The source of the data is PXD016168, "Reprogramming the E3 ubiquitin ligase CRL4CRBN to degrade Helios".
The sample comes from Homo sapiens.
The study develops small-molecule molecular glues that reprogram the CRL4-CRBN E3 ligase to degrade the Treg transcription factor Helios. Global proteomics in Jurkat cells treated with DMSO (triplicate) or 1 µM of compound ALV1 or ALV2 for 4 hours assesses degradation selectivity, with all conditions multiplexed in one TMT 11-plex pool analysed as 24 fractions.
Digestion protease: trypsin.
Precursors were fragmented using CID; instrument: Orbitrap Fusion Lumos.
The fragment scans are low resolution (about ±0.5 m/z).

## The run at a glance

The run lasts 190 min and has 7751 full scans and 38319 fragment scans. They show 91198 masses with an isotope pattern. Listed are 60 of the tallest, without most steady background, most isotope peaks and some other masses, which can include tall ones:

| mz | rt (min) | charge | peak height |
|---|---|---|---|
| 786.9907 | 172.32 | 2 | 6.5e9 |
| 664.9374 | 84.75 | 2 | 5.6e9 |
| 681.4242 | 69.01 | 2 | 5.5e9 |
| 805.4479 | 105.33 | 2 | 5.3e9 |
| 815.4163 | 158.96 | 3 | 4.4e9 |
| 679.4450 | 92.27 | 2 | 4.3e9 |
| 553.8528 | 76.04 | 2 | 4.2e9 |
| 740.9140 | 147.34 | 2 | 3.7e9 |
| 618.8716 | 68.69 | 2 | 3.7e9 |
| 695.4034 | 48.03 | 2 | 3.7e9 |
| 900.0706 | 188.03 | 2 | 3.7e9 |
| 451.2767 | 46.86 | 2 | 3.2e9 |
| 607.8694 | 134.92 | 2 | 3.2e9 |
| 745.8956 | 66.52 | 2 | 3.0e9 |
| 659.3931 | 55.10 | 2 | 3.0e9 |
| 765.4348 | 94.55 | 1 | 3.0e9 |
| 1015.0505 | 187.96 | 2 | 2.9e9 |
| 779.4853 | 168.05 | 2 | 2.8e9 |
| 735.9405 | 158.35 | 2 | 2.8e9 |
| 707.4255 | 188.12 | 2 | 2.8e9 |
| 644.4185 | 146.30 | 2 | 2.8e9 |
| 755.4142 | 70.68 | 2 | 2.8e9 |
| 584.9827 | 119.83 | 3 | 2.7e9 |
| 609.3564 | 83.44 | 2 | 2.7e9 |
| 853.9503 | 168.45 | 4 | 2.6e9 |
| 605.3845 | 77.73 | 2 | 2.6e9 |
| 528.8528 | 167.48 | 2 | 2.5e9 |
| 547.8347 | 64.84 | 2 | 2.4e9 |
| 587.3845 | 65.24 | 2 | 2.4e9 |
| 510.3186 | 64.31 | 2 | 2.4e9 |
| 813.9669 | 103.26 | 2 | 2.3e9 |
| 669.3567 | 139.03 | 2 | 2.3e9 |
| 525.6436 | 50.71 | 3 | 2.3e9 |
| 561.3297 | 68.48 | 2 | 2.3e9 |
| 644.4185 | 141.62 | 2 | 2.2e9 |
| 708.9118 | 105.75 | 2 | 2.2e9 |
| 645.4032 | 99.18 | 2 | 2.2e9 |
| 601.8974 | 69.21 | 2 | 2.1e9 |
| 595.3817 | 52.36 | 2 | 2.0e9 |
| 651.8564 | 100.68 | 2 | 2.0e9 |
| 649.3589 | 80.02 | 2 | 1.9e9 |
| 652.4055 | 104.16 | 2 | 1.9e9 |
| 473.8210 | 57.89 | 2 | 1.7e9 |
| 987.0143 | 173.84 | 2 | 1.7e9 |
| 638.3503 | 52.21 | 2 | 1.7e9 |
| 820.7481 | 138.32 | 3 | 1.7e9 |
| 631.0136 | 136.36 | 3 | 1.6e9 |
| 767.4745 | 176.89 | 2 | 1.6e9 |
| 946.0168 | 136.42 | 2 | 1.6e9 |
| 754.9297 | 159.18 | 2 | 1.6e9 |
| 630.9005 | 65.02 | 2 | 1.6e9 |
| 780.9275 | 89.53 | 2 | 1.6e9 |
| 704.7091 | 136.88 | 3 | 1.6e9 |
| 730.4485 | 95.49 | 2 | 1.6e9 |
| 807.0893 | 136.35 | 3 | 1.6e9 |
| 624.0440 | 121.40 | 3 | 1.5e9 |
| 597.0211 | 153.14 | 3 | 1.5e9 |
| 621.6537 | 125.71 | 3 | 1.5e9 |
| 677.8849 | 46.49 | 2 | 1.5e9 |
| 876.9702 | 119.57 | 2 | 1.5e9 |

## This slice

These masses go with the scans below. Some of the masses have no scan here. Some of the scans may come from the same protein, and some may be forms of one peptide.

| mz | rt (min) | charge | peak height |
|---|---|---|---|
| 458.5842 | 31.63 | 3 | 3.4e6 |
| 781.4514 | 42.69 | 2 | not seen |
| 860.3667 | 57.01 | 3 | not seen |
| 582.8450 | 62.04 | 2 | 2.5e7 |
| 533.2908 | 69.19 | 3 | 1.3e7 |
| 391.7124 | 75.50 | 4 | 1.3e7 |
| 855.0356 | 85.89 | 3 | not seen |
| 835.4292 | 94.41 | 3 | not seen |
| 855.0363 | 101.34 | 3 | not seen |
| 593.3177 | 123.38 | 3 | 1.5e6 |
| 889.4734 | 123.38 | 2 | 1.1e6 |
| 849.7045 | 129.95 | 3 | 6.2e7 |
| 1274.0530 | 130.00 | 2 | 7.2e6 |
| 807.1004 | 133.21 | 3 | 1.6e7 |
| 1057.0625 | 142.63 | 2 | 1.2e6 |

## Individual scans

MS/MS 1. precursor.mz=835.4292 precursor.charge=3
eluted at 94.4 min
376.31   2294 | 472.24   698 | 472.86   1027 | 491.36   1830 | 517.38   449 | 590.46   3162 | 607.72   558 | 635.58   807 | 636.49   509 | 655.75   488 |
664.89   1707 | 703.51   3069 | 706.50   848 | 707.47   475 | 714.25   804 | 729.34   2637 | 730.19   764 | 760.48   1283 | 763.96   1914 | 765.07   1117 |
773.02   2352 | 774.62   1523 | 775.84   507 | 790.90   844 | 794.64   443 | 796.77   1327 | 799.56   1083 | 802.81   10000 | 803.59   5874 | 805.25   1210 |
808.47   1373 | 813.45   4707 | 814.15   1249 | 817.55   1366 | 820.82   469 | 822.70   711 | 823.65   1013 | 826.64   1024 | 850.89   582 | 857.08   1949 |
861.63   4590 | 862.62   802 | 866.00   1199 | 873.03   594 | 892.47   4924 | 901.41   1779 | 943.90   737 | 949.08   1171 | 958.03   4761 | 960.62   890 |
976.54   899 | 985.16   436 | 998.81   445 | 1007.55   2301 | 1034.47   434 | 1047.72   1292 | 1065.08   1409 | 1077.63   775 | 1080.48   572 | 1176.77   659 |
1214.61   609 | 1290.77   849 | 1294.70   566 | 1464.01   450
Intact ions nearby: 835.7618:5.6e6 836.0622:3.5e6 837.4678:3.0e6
Identified fragments: y1 (376.31); y2 (491.36); y3 (590.46); y4 (703.51); y5 (774.62); y6 (861.63); y7 (960.62); y8 (1047.72); y9 (1176.77); y10 (1290.77); y14^2 (873.03); b4 (760.48); b6 (976.54); b7 (1077.63); b8 (1214.61); b9^2 (664.89); b10^2 (729.34); b11^2 (773.02); b12^2 (822.70); b13^2 (866.00); b14^2 (901.41); b15^2 (958.03); b16^2 (1007.55); b17^2 (1065.08); b11-H2O^2 (763.96); b12-H2O^2 (813.45); b13-H2O^2 (857.08); b14-H2O^2 (892.47); b15-H2O^2 (949.08); y6 iso1 (862.62)
Ranked matches:
  [TMT6plex]-TQWDSETHNESVSALVDK[TMT6plex] | 0.99
Source protein: Condensin complex subunit 2 (NCAPH, Q15003)

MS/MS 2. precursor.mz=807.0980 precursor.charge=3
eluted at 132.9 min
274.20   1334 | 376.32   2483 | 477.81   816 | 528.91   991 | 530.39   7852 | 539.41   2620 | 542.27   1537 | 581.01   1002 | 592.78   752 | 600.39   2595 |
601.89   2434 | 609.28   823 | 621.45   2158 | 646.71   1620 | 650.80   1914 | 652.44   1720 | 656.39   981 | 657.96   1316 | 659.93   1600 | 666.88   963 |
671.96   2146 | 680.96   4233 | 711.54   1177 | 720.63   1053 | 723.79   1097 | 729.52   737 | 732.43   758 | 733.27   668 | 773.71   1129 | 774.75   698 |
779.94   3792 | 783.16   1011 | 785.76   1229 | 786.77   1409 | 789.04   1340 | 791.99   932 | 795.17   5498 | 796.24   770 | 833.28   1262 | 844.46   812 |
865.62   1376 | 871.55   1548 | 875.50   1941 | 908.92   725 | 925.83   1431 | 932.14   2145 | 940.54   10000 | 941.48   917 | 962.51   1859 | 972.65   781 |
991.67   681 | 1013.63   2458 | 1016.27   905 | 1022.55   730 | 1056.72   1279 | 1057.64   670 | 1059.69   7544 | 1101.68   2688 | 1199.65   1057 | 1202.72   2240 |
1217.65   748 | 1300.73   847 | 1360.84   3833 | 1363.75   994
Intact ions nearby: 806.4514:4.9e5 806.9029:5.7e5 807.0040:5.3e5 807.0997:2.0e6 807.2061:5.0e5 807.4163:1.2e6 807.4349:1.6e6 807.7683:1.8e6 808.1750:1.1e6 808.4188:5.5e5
Identified fragments: y1 (376.32); y2 (539.41); y3 (652.44); y5 (962.51); y6 (1059.69); y6^2 (530.39); y7^2 (581.01); y8 (1217.65); y8^2 (609.28); y9^2 (659.93); b4 (656.39); b6 (871.55); b7 (972.65); b8 (1101.68); b9 (1202.72); b9^2 (601.89); b11 (1360.84); b11^2 (680.96); b12^2 (729.52); b15^2 (940.54); b16^2 (1022.55); y8-H2O (1199.65); y8-H2O^2 (600.39); y9-H2O (1300.73); b9-H2O^2 (592.78); b10-H2O^2 (621.45); b11-H2O^2 (671.96); b12-H2O^2 (720.63); b14-H2O^2 (875.50); b15-H2O^2 (932.14); b16-H2O^2 (1013.63)
Ranked matches:
  [TMT6plex]-AIIESQTETGTPYM[Oxidation]LYK[TMT6plex] | 0.99
Source protein: Ribonucleoside-diphosphate reductase large subunit (RRM1, P23921)

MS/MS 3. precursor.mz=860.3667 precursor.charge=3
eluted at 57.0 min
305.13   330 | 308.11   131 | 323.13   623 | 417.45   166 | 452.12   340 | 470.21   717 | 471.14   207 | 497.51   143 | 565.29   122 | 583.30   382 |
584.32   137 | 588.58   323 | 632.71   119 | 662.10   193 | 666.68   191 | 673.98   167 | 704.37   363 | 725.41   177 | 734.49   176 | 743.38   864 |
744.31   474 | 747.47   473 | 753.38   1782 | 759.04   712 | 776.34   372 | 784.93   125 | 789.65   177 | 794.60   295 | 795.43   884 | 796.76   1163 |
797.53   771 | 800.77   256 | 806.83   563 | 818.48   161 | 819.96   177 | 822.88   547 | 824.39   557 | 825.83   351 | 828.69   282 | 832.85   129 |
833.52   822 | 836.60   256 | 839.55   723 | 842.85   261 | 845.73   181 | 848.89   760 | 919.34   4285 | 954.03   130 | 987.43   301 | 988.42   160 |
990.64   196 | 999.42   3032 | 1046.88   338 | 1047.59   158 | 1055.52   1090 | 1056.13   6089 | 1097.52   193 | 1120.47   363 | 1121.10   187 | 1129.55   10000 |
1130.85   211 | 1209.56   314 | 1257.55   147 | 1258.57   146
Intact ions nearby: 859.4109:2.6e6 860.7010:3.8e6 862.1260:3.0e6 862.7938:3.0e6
Identified fragments: y3 (323.13); y4 (470.21); y5 (583.30); y6 (743.38); y8 (987.43); y10 (1257.55); b6 (833.52); b12^2 (796.76); b14^2 (919.34); b15^2 (999.42); b16^2 (1055.52); y3-H2O (305.13); y4-H2O (452.12); y4 iso1 (471.14); y5 iso1 (584.32); y6 iso1 (744.31); y8 iso1 (988.42); y10 iso1 (1258.57)
Ranked matches:
  [TMT6plex]-NTAAM[Oxidation]VC[Carbamidomethyl]SLENRDEC[Carbamidomethyl]LM[Oxidation]C[Carbamidomethyl]GS | 0.90
Source protein: Ribonucleoside-diphosphate reductase large subunit (RRM1, P23921)

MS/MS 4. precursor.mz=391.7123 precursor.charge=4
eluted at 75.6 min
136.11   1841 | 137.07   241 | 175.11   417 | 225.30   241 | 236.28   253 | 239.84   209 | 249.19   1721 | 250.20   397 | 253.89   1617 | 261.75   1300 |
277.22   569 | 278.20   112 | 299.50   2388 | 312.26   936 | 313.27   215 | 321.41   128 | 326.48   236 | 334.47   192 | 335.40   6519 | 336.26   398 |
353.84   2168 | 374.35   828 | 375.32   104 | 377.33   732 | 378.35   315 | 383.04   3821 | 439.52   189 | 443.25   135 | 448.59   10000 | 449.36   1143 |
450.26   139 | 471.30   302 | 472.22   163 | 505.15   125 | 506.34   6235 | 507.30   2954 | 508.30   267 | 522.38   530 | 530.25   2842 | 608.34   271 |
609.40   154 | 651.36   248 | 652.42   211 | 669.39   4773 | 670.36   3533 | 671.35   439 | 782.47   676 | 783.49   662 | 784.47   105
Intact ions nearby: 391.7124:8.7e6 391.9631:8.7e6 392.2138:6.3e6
Identified fragments: y1 (175.11); y2 (312.26); y3^2 (225.30); y5^2 (335.40); y6^3 (261.75); y7^3 (299.50); y8^3 (353.84); b1 (377.33); b3-H2O (651.36); y4^2 or b2^2 (253.89); y7^2 or b5^2 (448.59); y4 or b2 (506.34); y8^2 or b6^2 (530.25); y5 or b3 (669.39); immonium Y (136.11)
Ranked matches:
  [TMT6plex]-FEYLLYGHHR | 0.99
Source protein: Zinc finger and BTB domain-containing protein 14 (ZBTB14, O43829)

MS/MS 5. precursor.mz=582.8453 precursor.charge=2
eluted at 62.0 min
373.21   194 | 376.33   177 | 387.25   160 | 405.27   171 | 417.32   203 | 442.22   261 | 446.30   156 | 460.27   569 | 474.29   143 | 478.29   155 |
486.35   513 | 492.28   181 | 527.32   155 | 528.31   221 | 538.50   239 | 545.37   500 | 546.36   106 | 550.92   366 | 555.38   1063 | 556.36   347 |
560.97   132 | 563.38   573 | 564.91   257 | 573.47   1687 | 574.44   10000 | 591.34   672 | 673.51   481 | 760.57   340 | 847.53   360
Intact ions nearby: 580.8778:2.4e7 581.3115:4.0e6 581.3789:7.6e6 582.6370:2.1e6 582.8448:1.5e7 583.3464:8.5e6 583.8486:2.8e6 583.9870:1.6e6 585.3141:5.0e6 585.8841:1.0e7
Identified fragments: y1 (376.33); y3 (574.44); y4 (673.51); y5 (760.57); y6 (847.53); b4 (405.27); b5 (492.28); b6 (591.34); y2-NH3 (460.27); b5-H2O (474.29); a6 (563.38)
Ranked matches:
  FGISSVPTK[TMT6plex] | 0.99
Source protein: SAP domain-containing ribonucleoprotein (SARNP, P82979)

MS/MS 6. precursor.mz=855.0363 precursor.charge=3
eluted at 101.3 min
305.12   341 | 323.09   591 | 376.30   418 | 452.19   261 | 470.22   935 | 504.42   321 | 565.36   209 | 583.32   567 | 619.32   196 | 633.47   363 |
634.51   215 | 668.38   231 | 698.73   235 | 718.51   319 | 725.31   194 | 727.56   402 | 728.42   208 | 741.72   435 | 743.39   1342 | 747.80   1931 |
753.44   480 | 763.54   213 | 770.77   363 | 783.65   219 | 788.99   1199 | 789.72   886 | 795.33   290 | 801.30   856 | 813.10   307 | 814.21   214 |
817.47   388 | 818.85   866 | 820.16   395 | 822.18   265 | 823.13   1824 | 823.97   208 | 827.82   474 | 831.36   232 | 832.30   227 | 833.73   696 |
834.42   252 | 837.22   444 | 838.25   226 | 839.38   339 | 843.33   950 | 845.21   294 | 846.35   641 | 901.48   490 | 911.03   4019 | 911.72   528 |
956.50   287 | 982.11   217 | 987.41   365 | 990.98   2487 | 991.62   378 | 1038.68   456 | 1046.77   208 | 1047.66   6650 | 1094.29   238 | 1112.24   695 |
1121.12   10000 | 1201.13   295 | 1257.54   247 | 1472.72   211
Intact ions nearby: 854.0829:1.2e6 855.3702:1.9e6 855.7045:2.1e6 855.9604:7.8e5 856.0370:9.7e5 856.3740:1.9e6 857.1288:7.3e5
Compared with scan 3, this peptide measures about 15.99 Da lighter. The peaks in common include that scan's y3, y4, y5, y6, y8 and y10. Shifted by that mass, divided by the ion's charge: scan 3's b6 to 817.47, b12^2 to 788.99, b14^2 to 911.03, b15^2 to 990.98, b16^2 to 1047.66.
Identified fragments: y3 (323.09); y4 (470.22); y5 (583.32); y6 (743.39); y8 (987.41); y10 (1257.54); b5 (718.51); b6 (817.47); b12^2 (788.99); b14^2 (911.03); b15^2 (990.98); b16^2 (1047.66); b17^2 (1121.12); b18^2 (1201.13); y3-H2O (305.12); y4-H2O (452.19); y5-H2O (565.36); y6-H2O (725.31)
Ranked matches:
  [TMT6plex]-NTAAMVC[Carbamidomethyl]SLENRDEC[Carbamidomethyl]LM[Oxidation]C[Carbamidomethyl]GS | 0.99
Source protein: Ribonucleoside-diphosphate reductase large subunit (RRM1, P23921)

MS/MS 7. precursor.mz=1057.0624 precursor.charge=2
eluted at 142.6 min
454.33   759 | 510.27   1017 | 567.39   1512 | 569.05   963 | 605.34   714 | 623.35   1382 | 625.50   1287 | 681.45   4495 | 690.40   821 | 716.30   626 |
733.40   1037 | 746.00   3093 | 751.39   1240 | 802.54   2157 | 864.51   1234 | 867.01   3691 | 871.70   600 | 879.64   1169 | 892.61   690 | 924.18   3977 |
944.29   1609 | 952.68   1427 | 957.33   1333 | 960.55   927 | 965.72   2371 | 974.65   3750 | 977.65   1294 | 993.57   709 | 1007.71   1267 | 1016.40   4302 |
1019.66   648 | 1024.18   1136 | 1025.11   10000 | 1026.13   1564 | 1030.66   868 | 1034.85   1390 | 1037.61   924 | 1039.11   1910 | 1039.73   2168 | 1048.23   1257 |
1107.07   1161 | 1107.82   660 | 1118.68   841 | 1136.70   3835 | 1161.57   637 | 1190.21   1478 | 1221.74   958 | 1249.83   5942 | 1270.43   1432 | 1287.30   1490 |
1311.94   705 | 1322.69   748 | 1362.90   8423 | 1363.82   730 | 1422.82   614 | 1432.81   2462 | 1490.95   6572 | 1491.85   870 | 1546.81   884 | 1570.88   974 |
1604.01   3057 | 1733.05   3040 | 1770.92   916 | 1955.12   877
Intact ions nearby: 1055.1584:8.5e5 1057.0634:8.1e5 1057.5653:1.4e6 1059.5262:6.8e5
Identified fragments: y4 (510.27); y5 (623.35); y6 (751.39); y7 (864.51); y8 (977.65); y13 (1432.81); y14 (1546.81); b2 (454.33); b3 (567.39); b4 (681.45); b6 (879.64); b8 (1037.61); b9 (1136.70); b9^2 (569.05); b10 (1249.83); b10^2 (625.50); b11 (1362.90); b12 (1490.95); b12^2 (746.00); b13 (1604.01); b13^2 (802.54); b14 (1733.05); b14^2 (867.01); b15^2 (924.18); b16^2 (974.65); y5-H2O (605.34); y6-H2O (733.40); y8-NH3 (960.55); b8-H2O (1019.66); b9-H2O (1118.68); a10 (1221.74); precursor-H2O^2 (1048.23); b11 iso1 (1363.82); b12 iso1 (1491.85)
Ranked matches:
  [TMT6plex]-SHINPTGTVLLQLENTM[Oxidation] | 0.99
Source protein: Alpha-galactosidase A (GLA, P06280)

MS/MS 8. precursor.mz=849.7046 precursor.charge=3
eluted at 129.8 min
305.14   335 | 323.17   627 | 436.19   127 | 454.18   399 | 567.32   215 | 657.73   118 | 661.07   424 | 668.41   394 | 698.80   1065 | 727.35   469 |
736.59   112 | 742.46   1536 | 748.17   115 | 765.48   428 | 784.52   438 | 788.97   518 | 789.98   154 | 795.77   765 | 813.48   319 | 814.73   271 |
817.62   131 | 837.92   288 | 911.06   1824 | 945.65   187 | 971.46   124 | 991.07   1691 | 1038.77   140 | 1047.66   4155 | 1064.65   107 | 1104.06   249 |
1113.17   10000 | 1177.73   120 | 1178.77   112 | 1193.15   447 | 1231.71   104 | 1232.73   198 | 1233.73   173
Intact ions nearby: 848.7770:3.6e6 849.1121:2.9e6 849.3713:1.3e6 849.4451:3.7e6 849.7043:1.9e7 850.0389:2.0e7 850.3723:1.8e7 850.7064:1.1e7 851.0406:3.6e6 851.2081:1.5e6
Compared with scan 6, the neutral mass is about 16.00 Da lighter. The peaks in common include scan 6's b12^2, b14^2, b15^2, b16^2 and y3. Shifted by that mass, divided by the ion's charge: that scan's b17^2 to 1113.17, b18^2 to 1193.15, y4 to 454.18, y5 to 567.32, y6 to 727.35.
Identified fragments: y3 (323.17); y4 (454.18); y5 (567.32); y6 (727.35); y12^2 (742.46); b12^2 (788.97); b14^2 (911.06); b15^2 (991.07); b16^2 (1047.66); b17^2 (1113.17); b18^2 (1193.15); y3-H2O (305.14); b17-H2O^2 (1104.06)
Ranked matches:
  [TMT6plex]-NTAAMVC[Carbamidomethyl]SLENRDEC[Carbamidomethyl]LMC[Carbamidomethyl]GS | 0.90
Source protein: Ribonucleoside-diphosphate reductase large subunit (RRM1, P23921)

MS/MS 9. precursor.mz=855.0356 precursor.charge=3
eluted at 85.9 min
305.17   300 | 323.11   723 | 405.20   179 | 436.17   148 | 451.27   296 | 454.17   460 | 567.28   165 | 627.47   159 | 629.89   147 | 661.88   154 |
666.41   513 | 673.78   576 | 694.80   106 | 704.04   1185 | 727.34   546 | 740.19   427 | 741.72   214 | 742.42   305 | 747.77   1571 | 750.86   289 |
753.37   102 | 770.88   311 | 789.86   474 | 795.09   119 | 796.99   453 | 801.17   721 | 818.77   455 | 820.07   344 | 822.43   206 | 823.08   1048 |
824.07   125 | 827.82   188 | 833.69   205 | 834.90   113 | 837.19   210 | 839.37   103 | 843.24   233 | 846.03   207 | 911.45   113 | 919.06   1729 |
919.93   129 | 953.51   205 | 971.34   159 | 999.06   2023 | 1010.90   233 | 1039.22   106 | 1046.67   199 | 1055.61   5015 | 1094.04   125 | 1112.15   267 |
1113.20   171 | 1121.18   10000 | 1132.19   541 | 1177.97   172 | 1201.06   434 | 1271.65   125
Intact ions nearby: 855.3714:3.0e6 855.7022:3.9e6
Same precursor as scan 6, but 15 min earlier. A modification may sit on another residue here, which would move the fragments between the two sites. Shared peaks include that scan's b17^2, b18^2 and y3.
Identified fragments: y3 (323.11); y4 (454.17); y6 (727.34); y12^2 (742.42); b12^2 (796.99); b14^2 (919.06); b15^2 (999.06); b16^2 (1055.61); b17^2 (1121.18); b18^2 (1201.06); y3-H2O (305.17); b17-H2O^2 (1112.15)
Ranked matches:
  [TMT6plex]-NTAAM[Oxidation]VC[Carbamidomethyl]SLENRDEC[Carbamidomethyl]LMC[Carbamidomethyl]GS | 0.90
Source protein: Ribonucleoside-diphosphate reductase large subunit (RRM1, P23921)

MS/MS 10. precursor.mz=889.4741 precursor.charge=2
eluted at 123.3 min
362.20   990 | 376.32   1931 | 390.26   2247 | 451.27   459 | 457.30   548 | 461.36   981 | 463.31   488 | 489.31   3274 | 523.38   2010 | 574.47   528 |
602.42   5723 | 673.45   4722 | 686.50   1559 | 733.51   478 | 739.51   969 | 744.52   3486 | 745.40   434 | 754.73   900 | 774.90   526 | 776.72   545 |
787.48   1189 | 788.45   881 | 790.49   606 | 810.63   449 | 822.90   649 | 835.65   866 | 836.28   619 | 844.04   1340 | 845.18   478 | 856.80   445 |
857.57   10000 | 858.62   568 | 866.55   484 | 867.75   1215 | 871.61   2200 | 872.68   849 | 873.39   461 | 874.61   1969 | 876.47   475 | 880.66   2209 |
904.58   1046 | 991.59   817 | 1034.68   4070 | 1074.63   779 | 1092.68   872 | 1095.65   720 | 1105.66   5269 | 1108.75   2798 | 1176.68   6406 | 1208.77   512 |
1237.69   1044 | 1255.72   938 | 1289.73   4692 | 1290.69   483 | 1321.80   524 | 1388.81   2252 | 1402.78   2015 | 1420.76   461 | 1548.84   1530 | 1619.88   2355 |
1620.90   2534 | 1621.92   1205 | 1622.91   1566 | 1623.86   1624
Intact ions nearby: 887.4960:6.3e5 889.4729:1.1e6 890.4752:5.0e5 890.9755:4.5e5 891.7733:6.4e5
Identified fragments: y1 (376.32); y2 (523.38); y3 (686.50); y4 (787.48); y5 (874.61); y6 (1034.68); y7 (1105.66); y8 (1176.68); y9 (1289.73); y10 (1388.81); b1 (390.26); b2 (489.31); b3 (602.42); b4 (673.45); b5 (744.52); b6 (904.58); b7 (991.59); b8 (1092.68); b9 (1255.72); b10 (1402.78); y5-NH3 (857.57); b8-H2O (1074.63); b9-H2O (1237.69); a1 (362.20); a2 (461.36); a3 (574.47); a6 (876.47); precursor-H2O^2 (880.66); b5 iso1 (745.40); y5-NH3 iso1 (858.62); y9 iso1 (1290.69)
Ranked matches:
  [TMT6plex]-C[Carbamidomethyl]VLAAC[Carbamidomethyl]STYFK[TMT6plex] | 0.99
Source protein: Zinc finger and BTB domain-containing protein 14 (ZBTB14, O43829)

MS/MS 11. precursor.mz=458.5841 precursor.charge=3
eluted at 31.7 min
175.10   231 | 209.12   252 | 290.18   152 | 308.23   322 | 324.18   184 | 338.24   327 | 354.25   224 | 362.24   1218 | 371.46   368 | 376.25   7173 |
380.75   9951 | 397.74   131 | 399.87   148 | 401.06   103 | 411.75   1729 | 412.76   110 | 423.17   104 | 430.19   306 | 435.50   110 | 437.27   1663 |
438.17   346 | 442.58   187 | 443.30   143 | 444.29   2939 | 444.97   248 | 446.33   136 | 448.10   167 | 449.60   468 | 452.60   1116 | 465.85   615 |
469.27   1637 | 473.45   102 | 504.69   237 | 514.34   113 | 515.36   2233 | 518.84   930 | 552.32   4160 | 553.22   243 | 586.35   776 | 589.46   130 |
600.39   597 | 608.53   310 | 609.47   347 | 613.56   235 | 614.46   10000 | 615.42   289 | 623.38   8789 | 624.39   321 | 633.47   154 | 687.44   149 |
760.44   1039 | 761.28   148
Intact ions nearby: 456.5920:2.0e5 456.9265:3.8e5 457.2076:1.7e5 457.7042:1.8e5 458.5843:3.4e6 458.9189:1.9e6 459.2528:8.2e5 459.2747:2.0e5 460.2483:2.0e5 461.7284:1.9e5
Identified fragments: y1 (175.10); y2 (338.24); y3 (437.27); y4 (552.32); y5 (623.38); y6 (760.44); y6^2 (380.75); y7^2 (430.19); y8^2 (465.85); b2 (444.29); b3 (515.36); b4 (614.46); b5^2 (376.25); b6^2 (411.75); b7^2 (469.27); b8^2 (518.84); b9^2 (600.39); precursor-H2O^3 (452.60); y3 iso1 (438.17); y4 iso1 (553.22); b4 iso1 (615.42); y5 iso1 (624.39); y6 iso1 (761.28)
Ranked matches:
  [TMT6plex]-VDAVHADVYR | 0.99
Source protein: Condensin complex subunit 2 (NCAPH, Q15003)

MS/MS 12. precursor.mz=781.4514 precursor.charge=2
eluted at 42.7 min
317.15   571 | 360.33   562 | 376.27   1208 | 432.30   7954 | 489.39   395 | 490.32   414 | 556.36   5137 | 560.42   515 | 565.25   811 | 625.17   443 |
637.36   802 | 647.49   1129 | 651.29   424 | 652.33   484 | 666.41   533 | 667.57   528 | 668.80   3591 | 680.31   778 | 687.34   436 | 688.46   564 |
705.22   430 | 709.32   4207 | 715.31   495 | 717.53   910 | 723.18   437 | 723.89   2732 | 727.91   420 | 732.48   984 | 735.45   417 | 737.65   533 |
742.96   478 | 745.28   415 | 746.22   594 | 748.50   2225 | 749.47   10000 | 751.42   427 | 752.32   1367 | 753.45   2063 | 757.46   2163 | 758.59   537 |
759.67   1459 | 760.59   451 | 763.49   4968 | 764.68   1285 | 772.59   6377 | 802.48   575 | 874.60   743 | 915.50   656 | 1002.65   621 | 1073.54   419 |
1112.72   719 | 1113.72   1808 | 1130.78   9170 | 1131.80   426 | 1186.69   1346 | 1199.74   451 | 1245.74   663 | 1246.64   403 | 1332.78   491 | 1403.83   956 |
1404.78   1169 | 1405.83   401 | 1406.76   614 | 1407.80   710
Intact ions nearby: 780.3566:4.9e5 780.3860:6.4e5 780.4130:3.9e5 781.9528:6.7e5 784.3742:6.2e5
Identified fragments: y1 (376.27); y2 (489.39); y4 (647.49); y6 (874.60); y7 (1002.65); y8 (1130.78); y9 (1245.74); b1 (317.15); b2 (432.30); b3 (560.42); b4 (688.46); b5 (802.48); b6 (915.50); b8 (1073.54); b9 (1186.69); y8-H2O (1112.72); y8-NH3 (1113.72); precursor-H2O^2 (772.59); y8 iso1 (1131.80); y9 iso1 (1246.64)
Ranked matches:
  [TMT6plex]-SN[Deamidated]QQNLGTIK[TMT6plex] | 0.95
Source protein: Ribonucleoside-diphosphate reductase large subunit (RRM1, P23921)

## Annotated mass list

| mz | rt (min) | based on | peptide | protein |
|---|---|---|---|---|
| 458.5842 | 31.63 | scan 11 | [TMT6plex]-VDAVHADVYR | NCAPH |
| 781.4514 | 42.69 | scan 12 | [TMT6plex]-SN[Deamidated]QQNLGTIK[TMT6plex] | RRM1 |
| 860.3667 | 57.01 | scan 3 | [TMT6plex]-NTAAM[Oxidation]VC[Carbamidomethyl]SLENRDEC[Carbamidomethyl]LM[Oxidation]C[Carbamidomethyl]GS | RRM1 |
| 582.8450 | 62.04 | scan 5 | FGISSVPTK[TMT6plex] | SARNP |
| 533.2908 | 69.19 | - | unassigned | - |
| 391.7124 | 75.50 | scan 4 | [TMT6plex]-FEYLLYGHHR | ZBTB14 |
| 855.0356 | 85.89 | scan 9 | [TMT6plex]-NTAAM[Oxidation]VC[Carbamidomethyl]SLENRDEC[Carbamidomethyl]LMC[Carbamidomethyl]GS | RRM1 |
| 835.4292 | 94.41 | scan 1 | [TMT6plex]-TQWDSETHNESVSALVDK[TMT6plex] | NCAPH |
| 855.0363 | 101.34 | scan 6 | [TMT6plex]-NTAAMVC[Carbamidomethyl]SLENRDEC[Carbamidomethyl]LM[Oxidation]C[Carbamidomethyl]GS | RRM1 |
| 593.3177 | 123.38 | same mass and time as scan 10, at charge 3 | [TMT6plex]-C[Carbamidomethyl]VLAAC[Carbamidomethyl]STYFK[TMT6plex] | ZBTB14 |
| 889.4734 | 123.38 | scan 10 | [TMT6plex]-C[Carbamidomethyl]VLAAC[Carbamidomethyl]STYFK[TMT6plex] | ZBTB14 |
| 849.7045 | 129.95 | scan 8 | [TMT6plex]-NTAAMVC[Carbamidomethyl]SLENRDEC[Carbamidomethyl]LMC[Carbamidomethyl]GS | RRM1 |
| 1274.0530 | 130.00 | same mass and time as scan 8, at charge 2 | [TMT6plex]-NTAAMVC[Carbamidomethyl]SLENRDEC[Carbamidomethyl]LMC[Carbamidomethyl]GS | RRM1 |
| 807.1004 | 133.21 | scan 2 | [TMT6plex]-AIIESQTETGTPYM[Oxidation]LYK[TMT6plex] | RRM1 |
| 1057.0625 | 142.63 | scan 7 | [TMT6plex]-SHINPTGTVLLQLENTM[Oxidation] | GLA |

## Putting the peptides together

- Scans 1 and 11: 2 peptides of Condensin complex subunit 2 (NCAPH, Q15003). These scans cover residues 169-178 and 325-342 of its 741 residues.
- Scans 2, 3, 6, 8, 9 and 12: 3 peptides of Ribonucleoside-diphosphate reductase large subunit (RRM1, P23921). These scans cover residues 392-408, 415-424 and 773-792 of its 792 residues.
- Scans 4 and 10: 2 peptides of Zinc finger and BTB domain-containing protein 14 (ZBTB14, O43829). These scans cover residues 52-62 and 265-274 of its 449 residues.